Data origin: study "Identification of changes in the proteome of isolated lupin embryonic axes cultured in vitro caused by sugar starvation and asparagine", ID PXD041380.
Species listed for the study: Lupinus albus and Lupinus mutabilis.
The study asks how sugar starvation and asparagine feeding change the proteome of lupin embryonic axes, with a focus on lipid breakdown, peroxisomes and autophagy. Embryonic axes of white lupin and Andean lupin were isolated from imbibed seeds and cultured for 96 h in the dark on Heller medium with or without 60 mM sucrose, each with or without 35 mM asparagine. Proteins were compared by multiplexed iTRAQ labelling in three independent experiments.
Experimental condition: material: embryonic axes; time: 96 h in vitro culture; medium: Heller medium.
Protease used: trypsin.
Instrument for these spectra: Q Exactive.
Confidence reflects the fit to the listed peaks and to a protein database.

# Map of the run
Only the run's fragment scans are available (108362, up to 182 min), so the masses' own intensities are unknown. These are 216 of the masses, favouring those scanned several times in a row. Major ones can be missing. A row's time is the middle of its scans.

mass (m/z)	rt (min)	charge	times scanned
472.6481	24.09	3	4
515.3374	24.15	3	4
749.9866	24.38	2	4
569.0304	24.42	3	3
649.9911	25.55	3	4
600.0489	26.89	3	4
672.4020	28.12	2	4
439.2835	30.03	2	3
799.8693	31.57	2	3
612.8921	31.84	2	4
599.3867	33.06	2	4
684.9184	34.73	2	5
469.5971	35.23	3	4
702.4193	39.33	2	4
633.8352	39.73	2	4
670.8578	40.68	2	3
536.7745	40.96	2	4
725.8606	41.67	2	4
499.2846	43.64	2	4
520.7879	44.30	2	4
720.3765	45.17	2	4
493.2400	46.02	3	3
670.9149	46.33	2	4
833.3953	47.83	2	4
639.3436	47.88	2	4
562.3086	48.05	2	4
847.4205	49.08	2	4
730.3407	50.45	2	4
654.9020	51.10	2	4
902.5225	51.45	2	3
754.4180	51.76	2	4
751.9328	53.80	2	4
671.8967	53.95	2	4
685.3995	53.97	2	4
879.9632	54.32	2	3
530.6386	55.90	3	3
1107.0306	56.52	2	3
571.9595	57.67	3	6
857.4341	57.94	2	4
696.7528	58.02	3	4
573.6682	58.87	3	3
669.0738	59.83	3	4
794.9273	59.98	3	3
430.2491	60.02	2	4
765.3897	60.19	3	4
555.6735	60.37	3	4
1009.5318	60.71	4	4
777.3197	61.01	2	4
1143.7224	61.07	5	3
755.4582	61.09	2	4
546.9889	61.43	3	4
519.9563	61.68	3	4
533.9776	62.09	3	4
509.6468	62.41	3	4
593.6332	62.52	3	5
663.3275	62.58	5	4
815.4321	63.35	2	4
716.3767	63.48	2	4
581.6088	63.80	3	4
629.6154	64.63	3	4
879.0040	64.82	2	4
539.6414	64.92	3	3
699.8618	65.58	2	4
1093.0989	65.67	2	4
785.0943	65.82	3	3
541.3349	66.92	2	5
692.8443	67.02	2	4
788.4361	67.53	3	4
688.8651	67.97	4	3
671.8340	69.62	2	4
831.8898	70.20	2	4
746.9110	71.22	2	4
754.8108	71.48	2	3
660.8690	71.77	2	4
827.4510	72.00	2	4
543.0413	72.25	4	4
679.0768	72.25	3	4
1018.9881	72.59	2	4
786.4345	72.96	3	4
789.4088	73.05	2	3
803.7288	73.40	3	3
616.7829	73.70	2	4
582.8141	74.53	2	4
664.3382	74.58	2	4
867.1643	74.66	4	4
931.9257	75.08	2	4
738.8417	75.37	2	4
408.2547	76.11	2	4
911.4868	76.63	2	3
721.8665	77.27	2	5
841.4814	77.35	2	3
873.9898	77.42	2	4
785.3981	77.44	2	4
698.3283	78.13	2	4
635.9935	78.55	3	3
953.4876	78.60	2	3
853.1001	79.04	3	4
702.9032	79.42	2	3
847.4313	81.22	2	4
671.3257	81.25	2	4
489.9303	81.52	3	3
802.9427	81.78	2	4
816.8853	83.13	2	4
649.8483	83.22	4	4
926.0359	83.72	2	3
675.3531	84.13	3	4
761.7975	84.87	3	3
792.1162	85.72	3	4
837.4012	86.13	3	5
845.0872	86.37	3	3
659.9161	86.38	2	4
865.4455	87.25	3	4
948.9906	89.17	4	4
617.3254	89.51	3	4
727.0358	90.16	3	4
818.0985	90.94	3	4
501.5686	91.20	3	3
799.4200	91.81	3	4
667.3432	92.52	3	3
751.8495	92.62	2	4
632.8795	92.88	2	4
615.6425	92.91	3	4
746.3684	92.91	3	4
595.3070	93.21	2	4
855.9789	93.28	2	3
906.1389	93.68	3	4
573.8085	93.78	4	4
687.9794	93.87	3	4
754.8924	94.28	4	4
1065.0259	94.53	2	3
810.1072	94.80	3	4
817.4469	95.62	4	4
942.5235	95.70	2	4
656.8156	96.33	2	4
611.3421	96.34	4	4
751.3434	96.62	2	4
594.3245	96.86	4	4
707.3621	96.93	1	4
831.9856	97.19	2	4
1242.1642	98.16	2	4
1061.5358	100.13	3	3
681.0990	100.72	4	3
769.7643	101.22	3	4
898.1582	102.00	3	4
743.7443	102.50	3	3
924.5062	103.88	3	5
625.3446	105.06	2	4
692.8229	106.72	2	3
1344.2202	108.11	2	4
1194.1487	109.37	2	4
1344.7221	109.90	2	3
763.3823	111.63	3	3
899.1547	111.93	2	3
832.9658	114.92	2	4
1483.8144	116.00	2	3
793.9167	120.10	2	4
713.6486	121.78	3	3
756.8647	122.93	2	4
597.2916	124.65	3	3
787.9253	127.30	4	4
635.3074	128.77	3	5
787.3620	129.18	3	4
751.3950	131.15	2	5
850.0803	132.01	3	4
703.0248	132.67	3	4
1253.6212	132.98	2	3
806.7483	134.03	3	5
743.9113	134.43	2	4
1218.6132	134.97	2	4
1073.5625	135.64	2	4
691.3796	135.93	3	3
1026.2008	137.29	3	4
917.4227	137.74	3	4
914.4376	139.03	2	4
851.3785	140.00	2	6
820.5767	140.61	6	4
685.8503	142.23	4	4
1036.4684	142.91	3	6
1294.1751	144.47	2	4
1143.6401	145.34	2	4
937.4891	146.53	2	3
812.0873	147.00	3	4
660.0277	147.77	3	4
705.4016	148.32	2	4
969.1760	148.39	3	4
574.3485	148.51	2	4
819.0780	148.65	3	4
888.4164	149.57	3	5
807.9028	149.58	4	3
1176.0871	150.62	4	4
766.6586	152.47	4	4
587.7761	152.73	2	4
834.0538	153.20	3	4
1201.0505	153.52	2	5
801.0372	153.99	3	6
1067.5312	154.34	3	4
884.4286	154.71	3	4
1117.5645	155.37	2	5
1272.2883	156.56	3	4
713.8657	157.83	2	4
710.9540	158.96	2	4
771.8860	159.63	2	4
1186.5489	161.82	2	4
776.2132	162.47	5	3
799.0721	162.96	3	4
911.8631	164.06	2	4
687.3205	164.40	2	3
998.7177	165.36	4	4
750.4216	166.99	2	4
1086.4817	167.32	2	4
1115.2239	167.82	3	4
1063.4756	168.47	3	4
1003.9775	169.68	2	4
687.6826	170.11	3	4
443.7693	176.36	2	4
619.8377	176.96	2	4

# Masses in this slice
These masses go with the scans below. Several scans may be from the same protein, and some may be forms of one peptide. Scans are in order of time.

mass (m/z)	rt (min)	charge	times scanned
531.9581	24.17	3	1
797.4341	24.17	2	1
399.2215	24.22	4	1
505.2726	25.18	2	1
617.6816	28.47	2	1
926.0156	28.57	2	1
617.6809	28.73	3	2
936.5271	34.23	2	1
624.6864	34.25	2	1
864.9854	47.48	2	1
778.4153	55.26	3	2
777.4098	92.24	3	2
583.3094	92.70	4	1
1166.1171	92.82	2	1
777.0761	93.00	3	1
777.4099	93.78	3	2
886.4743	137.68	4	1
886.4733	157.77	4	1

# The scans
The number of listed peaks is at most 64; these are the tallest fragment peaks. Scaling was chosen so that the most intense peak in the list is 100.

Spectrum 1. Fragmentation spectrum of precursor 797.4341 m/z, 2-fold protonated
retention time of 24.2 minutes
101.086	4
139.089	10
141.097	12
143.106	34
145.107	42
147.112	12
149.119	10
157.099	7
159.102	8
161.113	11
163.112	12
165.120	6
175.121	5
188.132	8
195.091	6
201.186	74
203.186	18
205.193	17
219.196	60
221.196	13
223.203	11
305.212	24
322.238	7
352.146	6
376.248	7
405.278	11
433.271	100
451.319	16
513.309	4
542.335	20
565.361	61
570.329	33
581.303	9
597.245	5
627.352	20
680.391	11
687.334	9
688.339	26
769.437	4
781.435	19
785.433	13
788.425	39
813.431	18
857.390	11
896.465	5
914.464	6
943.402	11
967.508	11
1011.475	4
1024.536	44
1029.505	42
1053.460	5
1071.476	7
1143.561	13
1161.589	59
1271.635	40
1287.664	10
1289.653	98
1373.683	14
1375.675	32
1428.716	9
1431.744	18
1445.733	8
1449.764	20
Proposed sequence: [+304.2054]-QHGWTDGGK[+304.2054]
Assignment confidence: 0.99
From: Putative transcription factor C2C2-GATA family (Lalb_Chr09g0325641, A0A6A4PZN4, Lupinus albus)
Peak annotations: tag ion = 305.212, a1 = 405.278, b1 = 433.271, y1 = 451.319, a2 = 542.335, y3 = 565.361, b2 = 570.329, y8^2 = 581.303, b3 = 627.352, y4 = 680.391, y5 = 781.435, a4 = 785.433, prec-18^2 = 788.425, b4 = 813.431, b5-18 = 896.465, y6 = 967.508, y7 = 1024.536, b6 = 1029.505, y8 = 1161.589

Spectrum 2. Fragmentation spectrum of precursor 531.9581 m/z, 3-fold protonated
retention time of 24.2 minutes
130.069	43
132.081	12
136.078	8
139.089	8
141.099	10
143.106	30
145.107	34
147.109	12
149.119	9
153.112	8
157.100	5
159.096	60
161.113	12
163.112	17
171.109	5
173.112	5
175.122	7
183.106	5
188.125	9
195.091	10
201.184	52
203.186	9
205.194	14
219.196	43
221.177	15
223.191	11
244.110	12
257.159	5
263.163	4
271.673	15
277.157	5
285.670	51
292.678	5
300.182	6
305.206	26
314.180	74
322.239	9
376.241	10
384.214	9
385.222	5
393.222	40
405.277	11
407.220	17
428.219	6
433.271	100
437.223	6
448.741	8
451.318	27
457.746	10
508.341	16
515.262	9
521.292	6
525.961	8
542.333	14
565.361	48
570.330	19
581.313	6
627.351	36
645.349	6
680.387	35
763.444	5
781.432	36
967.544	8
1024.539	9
The same neutral mass as scan 1, at another charge and at about the same time. Shared peaks include scan 1's b1, b2, b3, y1, y3, y4, y5 and y7.
Proposed sequence: [+304.2054]-QHGWTDGGK[+304.2054]
Assignment confidence: 0.99
From: Putative transcription factor C2C2-GATA family (Lalb_Chr09g0325641, A0A6A4PZN4, Lupinus albus)
Peak annotations: int GW = 244.110, b2-17^2 = 277.157, b2^2 = 285.670, b3^2 = 314.180, a1 = 405.277, b4^2 = 407.220, b1 = 433.271, b5-18^2 = 448.741, y1 = 451.318, b5^2 = 457.746, y2 = 508.341, b6^2 = 515.262, prec-18^3 = 525.961, a2 = 542.333, y3 = 565.361, b2 = 570.330, b3 = 627.351, y4 = 680.387, y5 = 781.432, y7 = 1024.539

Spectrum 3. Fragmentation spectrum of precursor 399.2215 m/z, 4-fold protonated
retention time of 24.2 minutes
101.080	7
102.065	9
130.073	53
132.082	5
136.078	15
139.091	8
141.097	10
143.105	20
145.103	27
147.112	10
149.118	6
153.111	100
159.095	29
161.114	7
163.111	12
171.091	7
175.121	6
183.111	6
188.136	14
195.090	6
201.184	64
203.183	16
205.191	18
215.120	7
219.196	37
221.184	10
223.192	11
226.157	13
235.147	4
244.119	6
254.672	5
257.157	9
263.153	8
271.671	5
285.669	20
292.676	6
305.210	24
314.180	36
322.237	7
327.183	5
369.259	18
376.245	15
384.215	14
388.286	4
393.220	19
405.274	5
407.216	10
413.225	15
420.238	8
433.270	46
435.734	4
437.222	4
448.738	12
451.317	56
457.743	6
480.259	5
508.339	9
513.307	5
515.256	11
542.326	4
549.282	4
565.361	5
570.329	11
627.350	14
The same neutral mass as scan 1, in a different charge state and at about the same time. Recurring here: that scan's b1, b2, b3, y1 and y3.
Proposed sequence: [+304.2054]-QHGWTDGGK[+304.2054]
Assignment confidence: 0.99
From: Putative transcription factor C2C2-GATA family (Lalb_Chr09g0325641, A0A6A4PZN4, Lupinus albus)
Peak annotations: y2^2 = 254.672, b2^2 = 285.669, tag ion = 305.210, b3^2 = 314.180, a1 = 405.274, b4^2 = 407.216, b1 = 433.270, b5-18^2 = 448.738, y1 = 451.317, b5^2 = 457.743, y2 = 508.339, b6^2 = 515.256, y3 = 565.361, b2 = 570.329, b3 = 627.350

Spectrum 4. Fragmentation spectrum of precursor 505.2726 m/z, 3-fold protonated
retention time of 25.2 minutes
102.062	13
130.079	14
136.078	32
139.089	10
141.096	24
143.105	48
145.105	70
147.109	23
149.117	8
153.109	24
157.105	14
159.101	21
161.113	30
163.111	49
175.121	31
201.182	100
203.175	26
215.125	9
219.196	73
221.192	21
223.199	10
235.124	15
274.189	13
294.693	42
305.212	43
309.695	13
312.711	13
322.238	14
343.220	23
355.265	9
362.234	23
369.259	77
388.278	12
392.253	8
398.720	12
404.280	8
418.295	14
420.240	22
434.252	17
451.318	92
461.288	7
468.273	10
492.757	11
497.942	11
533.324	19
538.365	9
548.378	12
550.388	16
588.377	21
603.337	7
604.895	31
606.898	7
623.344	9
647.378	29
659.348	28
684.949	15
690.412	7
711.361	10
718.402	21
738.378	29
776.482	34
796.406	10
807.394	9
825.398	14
Proposed sequence: [+304.2054]-LDNAHEAAVNR
Assignment confidence: 0.90
From: WD repeat-containing protein 55 (Lalb_Chr05g0214971, A0A6A5ML49, Lupinus albus)
Peak annotations: y1 = 175.121, tag ion = 305.212, b1 = 418.295, b6^2 = 492.757, b2 = 533.324, y6 = 659.348, a4 = 690.412, b4 = 718.402, y7 = 796.406

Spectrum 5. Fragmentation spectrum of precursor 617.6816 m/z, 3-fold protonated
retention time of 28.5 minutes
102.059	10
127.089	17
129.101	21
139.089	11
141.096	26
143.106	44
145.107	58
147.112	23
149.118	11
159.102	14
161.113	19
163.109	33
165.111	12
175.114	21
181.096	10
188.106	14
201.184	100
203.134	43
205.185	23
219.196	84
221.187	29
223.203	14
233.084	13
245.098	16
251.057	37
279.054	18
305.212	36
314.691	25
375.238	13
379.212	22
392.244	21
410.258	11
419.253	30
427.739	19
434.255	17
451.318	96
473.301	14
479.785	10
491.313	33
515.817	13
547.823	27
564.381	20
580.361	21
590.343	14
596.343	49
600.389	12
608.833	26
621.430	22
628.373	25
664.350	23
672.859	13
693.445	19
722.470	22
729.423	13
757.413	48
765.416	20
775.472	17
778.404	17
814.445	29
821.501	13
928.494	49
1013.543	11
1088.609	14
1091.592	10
Proposed sequence: [+304.2054]-SVHEPM[+15.9949]QTGLK[+304.2054]
Assignment confidence: 0.99
From: ATP synthase subunit alpha (atp1, A0A6A5LDN5, Lupinus albus)
Peak annotations: tag ion = 305.212, b3^2 = 314.691, b4^2 = 379.212, b1 = 392.244, b5^2 = 427.739, y1 = 451.318, b2-18 = 473.301, b2 = 491.313, y7-64^2 = 515.817, y7^2 = 547.823, a3 = 600.389, y3 = 621.430, b3 = 628.373, y4 = 722.470, a4 = 729.423, b4 = 757.413

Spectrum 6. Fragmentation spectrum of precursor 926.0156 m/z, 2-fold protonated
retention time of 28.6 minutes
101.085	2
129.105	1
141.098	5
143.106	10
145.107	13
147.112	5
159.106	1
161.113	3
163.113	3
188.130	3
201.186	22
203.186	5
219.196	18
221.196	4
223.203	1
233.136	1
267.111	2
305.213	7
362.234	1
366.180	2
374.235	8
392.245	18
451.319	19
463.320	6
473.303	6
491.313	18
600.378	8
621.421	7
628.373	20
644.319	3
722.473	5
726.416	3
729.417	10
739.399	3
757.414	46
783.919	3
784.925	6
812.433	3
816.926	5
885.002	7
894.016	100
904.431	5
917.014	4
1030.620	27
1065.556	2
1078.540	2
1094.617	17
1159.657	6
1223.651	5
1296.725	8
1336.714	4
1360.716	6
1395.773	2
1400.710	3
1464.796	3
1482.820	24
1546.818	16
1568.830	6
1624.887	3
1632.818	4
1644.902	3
Same neutral mass as scan 5, at another charge and at about the same time. Shared peaks include scan 5's b1, b2, b3, b4, y1, y3 and y4.
Proposed sequence: [+304.2054]-SVHEPM[+15.9949]QTGLK[+304.2054]
Assignment confidence: 0.99
From: ATP synthase subunit alpha (atp1, A0A6A5LDN5, Lupinus albus)
Peak annotations: tag ion = 305.213, int VHE = 366.180, b1 = 392.245, y1 = 451.319, a2 = 463.320, b2-18 = 473.303, b2 = 491.313, a3 = 600.378, y3 = 621.421, b3 = 628.373, b9^2 = 644.319, y4 = 722.473, a4 = 729.417, b4-18 = 739.399, b4 = 757.414, prec-64^2 = 894.016, prec-18^2 = 917.014, y7-64 = 1030.620, b7-64 = 1065.556, y7 = 1094.617, y8-64 = 1159.657, y8 = 1223.651, y9-64 = 1296.725, b10-64 = 1336.714, y9 = 1360.716, b10 = 1400.710

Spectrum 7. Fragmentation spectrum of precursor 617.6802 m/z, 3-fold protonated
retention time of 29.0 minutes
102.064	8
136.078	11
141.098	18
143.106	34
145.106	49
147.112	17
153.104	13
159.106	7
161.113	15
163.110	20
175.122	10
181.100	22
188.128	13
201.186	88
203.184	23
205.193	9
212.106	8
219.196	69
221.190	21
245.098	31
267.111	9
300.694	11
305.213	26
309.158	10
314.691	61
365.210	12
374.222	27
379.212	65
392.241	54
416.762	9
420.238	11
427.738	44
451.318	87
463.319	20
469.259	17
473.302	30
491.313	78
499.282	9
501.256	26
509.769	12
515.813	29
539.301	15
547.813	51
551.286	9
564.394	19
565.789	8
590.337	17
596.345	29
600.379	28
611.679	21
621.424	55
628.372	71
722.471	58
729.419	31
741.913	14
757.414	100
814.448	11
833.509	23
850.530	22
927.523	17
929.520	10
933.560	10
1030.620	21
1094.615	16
Same neutral mass as scan 6, at another charge and at about the same time. The peaks in common include that scan's b1, b2, b3, b4, y1, y3, y4 and y7.
Proposed sequence: [+304.2054]-SVHEPM[+15.9949]QTGLK[+304.2054]
Assignment confidence: 0.99
From: ATP synthase subunit alpha (atp1, A0A6A5LDN5, Lupinus albus)
Peak annotations: int PM[+15.9949] = 245.098, int HE = 267.111, tag ion = 305.213, b3^2 = 314.691, b4^2 = 379.212, b1 = 392.241, y5-18^2 = 416.762, b5^2 = 427.738, y1 = 451.318, a2 = 463.319, b2-18 = 473.302, b2 = 491.313, y6^2 = 499.282, b6^2 = 501.256, y7-64^2 = 515.813, y7-17^2 = 539.301, y7^2 = 547.813, prec-64^3 = 596.345, a3 = 600.379, prec-18^3 = 611.679, y3 = 621.424, b3 = 628.372, y4 = 722.471, a4 = 729.419, b4 = 757.414, y5-17 = 833.509, y5 = 850.530, y7-64 = 1030.620, y7 = 1094.615

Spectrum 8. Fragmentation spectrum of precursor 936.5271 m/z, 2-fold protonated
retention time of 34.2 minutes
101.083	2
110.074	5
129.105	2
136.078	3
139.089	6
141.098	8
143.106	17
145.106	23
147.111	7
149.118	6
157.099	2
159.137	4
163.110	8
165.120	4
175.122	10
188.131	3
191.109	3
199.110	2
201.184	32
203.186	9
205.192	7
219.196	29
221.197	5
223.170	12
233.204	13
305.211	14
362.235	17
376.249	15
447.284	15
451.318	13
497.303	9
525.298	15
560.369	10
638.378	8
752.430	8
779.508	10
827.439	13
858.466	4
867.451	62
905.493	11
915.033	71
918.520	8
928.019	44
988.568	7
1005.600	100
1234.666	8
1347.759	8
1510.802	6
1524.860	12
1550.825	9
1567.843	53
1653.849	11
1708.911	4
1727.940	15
Proposed sequence: [+304.2054]-GYLNDPEATK[+304.2054]R
Assignment confidence: 0.99
From: 4-coumarate--CoA ligase (Lalb_Chr25g0278581, A0A6A5M2D4, Lupinus albus)
Peak annotations: imm. Y = 136.078, y1 = 175.122, tag ion = 305.211, b1 = 362.235, a2 = 497.303, b2 = 525.298, b3 = 638.378, b4 = 752.430, y4 = 779.508, b5 = 867.451, prec-17^2 = 928.019, y6-17 = 988.568, y6 = 1005.600, y8 = 1234.666, y9 = 1347.759, y10 = 1510.802

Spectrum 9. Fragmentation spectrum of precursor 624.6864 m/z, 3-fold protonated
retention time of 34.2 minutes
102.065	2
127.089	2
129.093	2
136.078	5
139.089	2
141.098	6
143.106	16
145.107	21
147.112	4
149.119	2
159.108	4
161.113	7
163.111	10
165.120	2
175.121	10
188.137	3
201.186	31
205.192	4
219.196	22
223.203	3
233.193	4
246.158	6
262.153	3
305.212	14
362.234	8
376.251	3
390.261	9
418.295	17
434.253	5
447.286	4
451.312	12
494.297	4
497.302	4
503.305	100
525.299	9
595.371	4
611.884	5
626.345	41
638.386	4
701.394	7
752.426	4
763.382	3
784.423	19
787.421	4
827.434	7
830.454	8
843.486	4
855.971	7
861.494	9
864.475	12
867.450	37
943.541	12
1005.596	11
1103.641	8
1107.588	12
The same neutral mass as scan 8, in a different charge state and at about the same time. Recurring here: scan 8's b1, b2, b3, b4, b5, y1 and y6.
Proposed sequence: [+304.2054]-GYLNDPEATK[+304.2054]R
Assignment confidence: 0.99
From: 4-coumarate--CoA ligase (Lalb_Chr25g0278581, A0A6A5M2D4, Lupinus albus)
Peak annotations: imm. Y = 136.078, y1 = 175.121, tag ion = 305.212, b1 = 362.234, y4^2 = 390.261, y6-18^2 = 494.297, a2 = 497.302, y6^2 = 503.305, b2 = 525.299, b3 = 638.386, b4 = 752.426, b5 = 867.450, y6 = 1005.596

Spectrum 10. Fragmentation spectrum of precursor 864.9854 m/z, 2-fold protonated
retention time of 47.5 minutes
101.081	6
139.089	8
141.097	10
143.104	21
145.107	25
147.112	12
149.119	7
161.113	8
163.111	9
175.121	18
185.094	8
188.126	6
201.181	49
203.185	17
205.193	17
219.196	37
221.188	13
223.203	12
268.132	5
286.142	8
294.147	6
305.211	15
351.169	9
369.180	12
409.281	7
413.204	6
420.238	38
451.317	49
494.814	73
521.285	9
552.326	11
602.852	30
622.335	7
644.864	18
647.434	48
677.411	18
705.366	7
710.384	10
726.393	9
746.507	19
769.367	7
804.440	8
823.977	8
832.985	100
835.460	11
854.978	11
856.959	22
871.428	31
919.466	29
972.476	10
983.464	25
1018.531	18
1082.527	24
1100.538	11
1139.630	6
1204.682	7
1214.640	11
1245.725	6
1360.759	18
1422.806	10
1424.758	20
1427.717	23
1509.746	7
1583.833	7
Proposed sequence: [+304.2054]-DTTM[+15.9949]VDVPVK[+304.2054]
Assignment confidence: 0.99
From: Desiccation protectant protein Lea14 (Lalb_Chr10g0096611, A0A6A5NN85, Lupinus albus)
Peak annotations: tag ion = 305.211, b1 = 420.238, y1 = 451.317, b2 = 521.285, b3 = 622.335, y3 = 647.434, b4-64 = 705.366, y4 = 746.507, b4 = 769.367, b5-64 = 804.440, prec-64^2 = 832.985, b6-64 = 919.466, b6 = 983.464, b7-64 = 1018.531, b7 = 1082.527, y9-64 = 1245.725

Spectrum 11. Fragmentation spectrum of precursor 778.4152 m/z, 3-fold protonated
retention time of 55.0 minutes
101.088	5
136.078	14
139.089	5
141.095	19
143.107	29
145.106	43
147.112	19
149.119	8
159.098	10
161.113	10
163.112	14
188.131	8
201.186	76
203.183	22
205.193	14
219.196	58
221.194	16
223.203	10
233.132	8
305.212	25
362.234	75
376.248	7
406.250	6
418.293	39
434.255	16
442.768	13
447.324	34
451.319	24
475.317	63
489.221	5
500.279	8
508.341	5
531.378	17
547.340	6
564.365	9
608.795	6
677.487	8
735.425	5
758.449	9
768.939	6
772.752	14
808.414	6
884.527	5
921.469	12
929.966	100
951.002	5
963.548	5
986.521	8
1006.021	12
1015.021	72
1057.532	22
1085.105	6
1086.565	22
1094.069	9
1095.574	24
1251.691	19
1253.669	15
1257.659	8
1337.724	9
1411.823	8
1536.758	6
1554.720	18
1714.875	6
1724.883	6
Proposed sequence: [+304.2054]-GIPYNNIEEDRYNK[+304.2054]
Assignment confidence: 0.80
From: Glutathione S-transferase (Lalb_Chr06g0169741, A0A6A4QFA4, Lupinus albus), if the peptide is right
Peak annotations: imm. Y = 136.078, tag ion = 305.212, b1 = 362.234, y4-17^2 = 434.255, y4^2 = 442.768, a2 = 447.324, y1 = 451.319, b2 = 475.317, y5^2 = 500.279, b4 = 735.425, prec-17^3 = 772.752, y4 = 884.527, y12^2 = 929.966, y13^2 = 986.521, y7 = 1257.659

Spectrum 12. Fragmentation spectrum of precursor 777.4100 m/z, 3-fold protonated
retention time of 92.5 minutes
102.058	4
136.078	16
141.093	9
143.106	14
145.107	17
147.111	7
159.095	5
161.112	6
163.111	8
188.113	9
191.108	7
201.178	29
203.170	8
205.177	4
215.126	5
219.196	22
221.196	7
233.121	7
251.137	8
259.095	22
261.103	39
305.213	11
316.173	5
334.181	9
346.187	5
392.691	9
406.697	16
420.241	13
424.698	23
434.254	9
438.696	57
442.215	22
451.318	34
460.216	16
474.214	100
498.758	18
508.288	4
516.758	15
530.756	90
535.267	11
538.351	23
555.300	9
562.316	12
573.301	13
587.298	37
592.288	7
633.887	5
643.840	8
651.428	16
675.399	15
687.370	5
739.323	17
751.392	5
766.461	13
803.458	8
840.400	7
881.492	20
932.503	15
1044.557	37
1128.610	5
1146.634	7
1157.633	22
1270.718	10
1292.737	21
Proposed sequence: [+304.2054]-DN[+0.9840]GM[+15.9949]HALIIYDDLSK[+304.2054]
Assignment confidence: 0.99
From: ATP synthase subunit alpha (atp1, A0A6A5LDN5, Lupinus albus)
Peak annotations: imm. Y = 136.078, tag ion = 305.213, b1 = 420.241, b5^2 = 438.696, y1 = 451.318, b6^2 = 474.214, b7^2 = 530.756, b2 = 535.267, y2 = 538.351, b8^2 = 587.298, b3 = 592.288, b9^2 = 643.840, y3 = 651.428, b4 = 739.323, y4 = 766.461, b12^2 = 840.400, y5 = 881.492, y6 = 1044.557, y7 = 1157.633, y8 = 1270.718

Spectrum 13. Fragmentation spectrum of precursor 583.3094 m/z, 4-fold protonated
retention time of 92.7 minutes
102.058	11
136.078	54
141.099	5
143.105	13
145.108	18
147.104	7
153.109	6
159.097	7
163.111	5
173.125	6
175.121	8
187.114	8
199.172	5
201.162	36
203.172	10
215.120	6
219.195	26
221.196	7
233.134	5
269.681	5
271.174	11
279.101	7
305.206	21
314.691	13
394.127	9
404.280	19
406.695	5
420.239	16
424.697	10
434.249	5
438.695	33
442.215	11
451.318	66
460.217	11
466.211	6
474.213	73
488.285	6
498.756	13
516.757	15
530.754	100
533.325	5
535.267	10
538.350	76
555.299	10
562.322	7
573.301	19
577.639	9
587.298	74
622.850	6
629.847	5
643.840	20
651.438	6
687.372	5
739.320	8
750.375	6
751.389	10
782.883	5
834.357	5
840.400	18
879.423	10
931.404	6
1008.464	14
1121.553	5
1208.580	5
Same neutral mass as scan 12, at another charge and at about the same time. The peaks in common include that scan's b6^2, b7^2, b8^2, b9^2, b12^2, y1, y2 and y3.
Proposed sequence: [+304.2054]-DN[+0.9840]GM[+15.9949]HALIIYDDLSK[+304.2054]
Assignment confidence: 0.99
From: ATP synthase subunit alpha (atp1, A0A6A5LDN5, Lupinus albus)
Peak annotations: imm. Y = 136.078, y2^2 = 269.681, int YDD = 394.127, b1 = 420.239, b5^2 = 438.695, y1 = 451.318, b6^2 = 474.213, b7^2 = 530.754, b2 = 535.267, y2 = 538.350, b8^2 = 587.298, b9^2 = 643.840, y3 = 651.438, b4 = 739.320, b11^2 = 782.883, b12^2 = 840.400

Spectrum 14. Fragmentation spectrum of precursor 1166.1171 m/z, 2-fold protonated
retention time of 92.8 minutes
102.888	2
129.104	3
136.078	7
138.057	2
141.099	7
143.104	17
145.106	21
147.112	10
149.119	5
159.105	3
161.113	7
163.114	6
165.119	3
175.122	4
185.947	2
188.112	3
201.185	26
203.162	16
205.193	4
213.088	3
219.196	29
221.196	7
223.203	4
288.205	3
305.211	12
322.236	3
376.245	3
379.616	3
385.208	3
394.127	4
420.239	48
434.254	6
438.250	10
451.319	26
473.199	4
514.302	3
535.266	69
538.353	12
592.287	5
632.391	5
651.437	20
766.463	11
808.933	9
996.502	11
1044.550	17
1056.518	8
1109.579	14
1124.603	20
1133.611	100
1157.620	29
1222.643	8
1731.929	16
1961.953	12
Proposed sequence: [+304.2054]-DN[+0.9840]GM[+15.9949]HALIIYDDLSK[+304.2054] picked at isotope +1
Assignment confidence: 0.90
From: ATP synthase subunit alpha (atp1, A0A6A5LDN5, Lupinus albus)
Peak annotations: imm. Y = 136.078, tag ion = 305.211, int YDD = 394.127, b1 = 420.239, y1 = 451.319, b2 = 535.266, y2 = 538.353, b3 = 592.287, y3 = 651.437, y4 = 766.463, b7-64 = 996.502, y6 = 1044.550, prec-64^2 = 1133.611, y7 = 1157.620

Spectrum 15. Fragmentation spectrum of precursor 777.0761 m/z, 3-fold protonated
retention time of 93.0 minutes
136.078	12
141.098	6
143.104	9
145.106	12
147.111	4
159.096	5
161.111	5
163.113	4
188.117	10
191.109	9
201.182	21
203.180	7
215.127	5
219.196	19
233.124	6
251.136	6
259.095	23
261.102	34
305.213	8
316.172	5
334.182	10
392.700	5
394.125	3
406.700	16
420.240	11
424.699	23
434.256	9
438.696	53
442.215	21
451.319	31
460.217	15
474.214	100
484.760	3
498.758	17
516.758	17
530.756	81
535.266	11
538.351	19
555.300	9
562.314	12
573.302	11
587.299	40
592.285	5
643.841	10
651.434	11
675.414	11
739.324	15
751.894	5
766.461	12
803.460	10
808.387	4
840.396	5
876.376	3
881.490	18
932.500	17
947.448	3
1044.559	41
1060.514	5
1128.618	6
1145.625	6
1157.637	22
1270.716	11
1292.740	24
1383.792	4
Relative to scan 12, the neutral mass is about 1.00 Da lighter. Shared peaks include that scan's y1, y2, y3, y4, y5, y6, y7 and y8.
Proposed sequence: [+304.2054]-DNGM[+15.9949]HALIIYDDLSK[+304.2054]
Assignment confidence: 0.90
From: ATP synthase subunit alpha (atp1, A0A6A5LDN5, Lupinus albus)
Peak annotations: imm. Y = 136.078, tag ion = 305.213, int YDD = 394.125, b1 = 420.240, y1 = 451.319, y2 = 538.351, y3 = 651.434, y4 = 766.461, y5 = 881.490, y6 = 1044.559, y7 = 1157.637, y8 = 1270.716

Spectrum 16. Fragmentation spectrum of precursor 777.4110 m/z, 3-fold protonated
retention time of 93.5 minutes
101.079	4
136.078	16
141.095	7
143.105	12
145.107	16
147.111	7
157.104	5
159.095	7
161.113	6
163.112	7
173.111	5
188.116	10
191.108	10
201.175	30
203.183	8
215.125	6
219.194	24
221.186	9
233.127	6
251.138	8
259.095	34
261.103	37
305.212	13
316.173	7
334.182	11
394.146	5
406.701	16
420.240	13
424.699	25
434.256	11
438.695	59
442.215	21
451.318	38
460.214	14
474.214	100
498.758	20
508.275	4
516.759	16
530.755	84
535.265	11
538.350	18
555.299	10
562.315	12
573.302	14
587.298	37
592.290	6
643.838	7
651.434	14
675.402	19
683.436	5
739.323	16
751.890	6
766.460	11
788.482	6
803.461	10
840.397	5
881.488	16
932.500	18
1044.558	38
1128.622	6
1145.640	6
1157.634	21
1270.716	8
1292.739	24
The same neutral mass as scan 13, in a different charge state. Recurring here: scan 13's b6^2, b7^2, b8^2, b9^2, b12^2, y1, y2 and y3.
Proposed sequence: [+304.2054]-DN[+0.9840]GM[+15.9949]HALIIYDDLSK[+304.2054]
Assignment confidence: 0.99
From: ATP synthase subunit alpha (atp1, A0A6A5LDN5, Lupinus albus)
Peak annotations: imm. Y = 136.078, tag ion = 305.212, b1 = 420.240, b5^2 = 438.695, y1 = 451.318, b6^2 = 474.214, b7^2 = 530.755, b2 = 535.265, y2 = 538.350, b8^2 = 587.298, b3 = 592.290, b9^2 = 643.838, y3 = 651.434, b4 = 739.323, y4 = 766.460, b12^2 = 840.397, y5 = 881.488, y6 = 1044.558, y7 = 1157.634, y8 = 1270.716

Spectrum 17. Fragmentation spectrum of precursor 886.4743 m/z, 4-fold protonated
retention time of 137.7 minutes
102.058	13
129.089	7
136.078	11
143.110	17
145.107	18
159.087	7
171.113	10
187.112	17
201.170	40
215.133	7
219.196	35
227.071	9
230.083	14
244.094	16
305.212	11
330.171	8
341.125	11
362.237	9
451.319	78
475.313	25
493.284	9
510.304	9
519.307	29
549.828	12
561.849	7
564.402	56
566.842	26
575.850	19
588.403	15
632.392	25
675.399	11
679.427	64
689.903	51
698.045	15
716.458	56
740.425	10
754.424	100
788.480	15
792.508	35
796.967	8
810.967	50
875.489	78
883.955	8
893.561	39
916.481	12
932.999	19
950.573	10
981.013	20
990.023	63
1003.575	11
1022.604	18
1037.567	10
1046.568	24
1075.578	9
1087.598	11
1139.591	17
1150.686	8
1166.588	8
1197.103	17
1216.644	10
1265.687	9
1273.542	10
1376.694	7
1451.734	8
Proposed sequence: [+304.2054]-GILQPHSLIDELEN[+0.9840]NLGEDQETLDLK[+304.2054]
Assignment confidence: 0.85
Could also be: [+304.2054]-GILQPHSLIDELENN[+0.9840]LGEDQETLDLK[+304.2054], probability 0.15
These differ only in where the modification sits.
From: Sucrose synthase (Lalb_Chr18g0046891, A0A6A4P577, Lupinus albus)
Peak annotations, taking the likeliest candidate: int LG = 171.113, int DQ = 244.094, tag ion = 305.212, b1 = 362.237, y1 = 451.319, b2 = 475.313, b7-18^2 = 510.304, b7^2 = 519.307, y2 = 564.402, b8-18^2 = 566.842, b8^2 = 575.850, b3 = 588.403, b9^2 = 632.392, y3 = 679.427, b10^2 = 689.903, b4 = 716.458, b11^2 = 754.424, y4 = 792.508, b12^2 = 810.967, b13^2 = 875.489, y5 = 893.561, b14^2 = 932.999, b6 = 950.573, b15-18^2 = 981.013, b15^2 = 990.023, y6 = 1022.604, b16-18^2 = 1037.567, b16^2 = 1046.568, b18^2 = 1139.591, b8 = 1150.686, b19^2 = 1197.103, y8 = 1265.687

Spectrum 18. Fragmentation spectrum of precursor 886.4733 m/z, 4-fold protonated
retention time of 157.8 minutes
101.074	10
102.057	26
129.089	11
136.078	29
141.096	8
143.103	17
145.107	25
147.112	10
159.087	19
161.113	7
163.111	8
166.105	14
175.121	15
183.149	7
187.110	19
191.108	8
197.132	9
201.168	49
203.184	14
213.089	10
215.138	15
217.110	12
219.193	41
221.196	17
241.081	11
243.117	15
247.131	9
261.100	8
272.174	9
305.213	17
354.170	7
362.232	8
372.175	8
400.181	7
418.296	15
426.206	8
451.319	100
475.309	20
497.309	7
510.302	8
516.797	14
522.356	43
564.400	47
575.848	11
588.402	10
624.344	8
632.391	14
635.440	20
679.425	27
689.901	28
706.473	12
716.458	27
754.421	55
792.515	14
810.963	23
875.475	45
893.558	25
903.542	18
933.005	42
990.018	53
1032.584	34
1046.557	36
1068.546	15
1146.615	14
The same precursor as scan 17, but 20 min later. Recurring here: scan 17's b14^2, b15^2, b16^2, y1, y2, y3, y4 and y5.
Proposed sequence: [+304.2054]-GILQPHSLIDELEN[+0.9840]NLGEDQETLDLK[+304.2054]
Assignment confidence: 0.75
Could also be: [+304.2054]-GILQPHSLIDELENN[+0.9840]LGEDQETLDLK[+304.2054], probability 0.25
These differ only in where the modification sits.
From: Sucrose synthase (Lalb_Chr18g0046891, A0A6A4P577, Lupinus albus)
Peak annotations, taking the likeliest candidate: int TL = 215.138, tag ion = 305.213, b1 = 362.232, int ELE = 372.175, int N[+0.9840]NLG = 400.181, y1 = 451.319, b7-18^2 = 510.302, y2 = 564.400, b8^2 = 575.848, b3 = 588.402, y8-18^2 = 624.344, b9^2 = 632.391, y3 = 679.425, b10^2 = 689.901, b4 = 716.458, b11^2 = 754.421, y4 = 792.515, b12^2 = 810.963, b13^2 = 875.475, y5 = 893.558, b14^2 = 933.005, b15^2 = 990.018, b16^2 = 1046.557

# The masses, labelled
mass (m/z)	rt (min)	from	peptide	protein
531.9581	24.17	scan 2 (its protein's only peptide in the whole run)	[+304.2054]-QHGWTDGGK[+304.2054]	Putative transcription factor C2C2-GATA family (A0A6A4PZN4) (rests on one peptide)
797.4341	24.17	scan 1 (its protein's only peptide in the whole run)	[+304.2054]-QHGWTDGGK[+304.2054]	Putative transcription factor C2C2-GATA family (A0A6A4PZN4) (rests on one peptide)
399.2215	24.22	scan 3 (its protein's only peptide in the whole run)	[+304.2054]-QHGWTDGGK[+304.2054]	Putative transcription factor C2C2-GATA family (A0A6A4PZN4) (rests on one peptide)
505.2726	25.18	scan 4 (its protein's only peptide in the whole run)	[+304.2054]-LDNAHEAAVNR	WD repeat-containing protein 55 (A0A6A5ML49) (rests on one peptide)
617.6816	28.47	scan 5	[+304.2054]-SVHEPM[+15.9949]QTGLK[+304.2054]	atp1
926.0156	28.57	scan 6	[+304.2054]-SVHEPM[+15.9949]QTGLK[+304.2054]	atp1
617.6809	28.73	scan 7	[+304.2054]-SVHEPM[+15.9949]QTGLK[+304.2054]	atp1
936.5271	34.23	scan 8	[+304.2054]-GYLNDPEATK[+304.2054]R	4-coumarate--CoA ligase (A0A6A5M2D4)
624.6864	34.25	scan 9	[+304.2054]-GYLNDPEATK[+304.2054]R	4-coumarate--CoA ligase (A0A6A5M2D4)
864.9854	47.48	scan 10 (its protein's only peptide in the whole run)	[+304.2054]-DTTM[+15.9949]VDVPVK[+304.2054]	Desiccation protectant protein Lea14 (A0A6A5NN85) (rests on one peptide)
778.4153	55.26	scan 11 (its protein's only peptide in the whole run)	[+304.2054]-GIPYNNIEEDRYNK[+304.2054] (uncertain)	Glutathione S-transferase (A0A6A4QFA4), if the peptide is right (rests on one peptide)
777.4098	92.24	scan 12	[+304.2054]-DN[+0.9840]GM[+15.9949]HALIIYDDLSK[+304.2054]	atp1
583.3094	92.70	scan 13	[+304.2054]-DN[+0.9840]GM[+15.9949]HALIIYDDLSK[+304.2054]	atp1
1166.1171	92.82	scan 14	[+304.2054]-DN[+0.9840]GM[+15.9949]HALIIYDDLSK[+304.2054] picked at isotope +1	atp1
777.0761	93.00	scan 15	[+304.2054]-DNGM[+15.9949]HALIIYDDLSK[+304.2054]	atp1
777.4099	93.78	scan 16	[+304.2054]-DN[+0.9840]GM[+15.9949]HALIIYDDLSK[+304.2054]	atp1
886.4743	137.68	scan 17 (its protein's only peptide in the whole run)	[+304.2054]-GILQPHSLIDELEN[+0.9840]NLGEDQETLDLK[+304.2054] (site uncertain)	Sucrose synthase (A0A6A4P577) (rests on one peptide)
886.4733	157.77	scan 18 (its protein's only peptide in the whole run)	[+304.2054]-GILQPHSLIDELEN[+0.9840]NLGEDQETLDLK[+304.2054] (site uncertain)	Sucrose synthase (A0A6A4P577) (rests on one peptide)

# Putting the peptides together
- Scans 5, 6, 7, 12, 13, 14, 15 and 16: 2 peptides of ATP synthase subunit alpha (atp1, A0A6A5LDN5, Lupinus albus). These scans cover residues 143-153 and 262-276 of its 507 residues.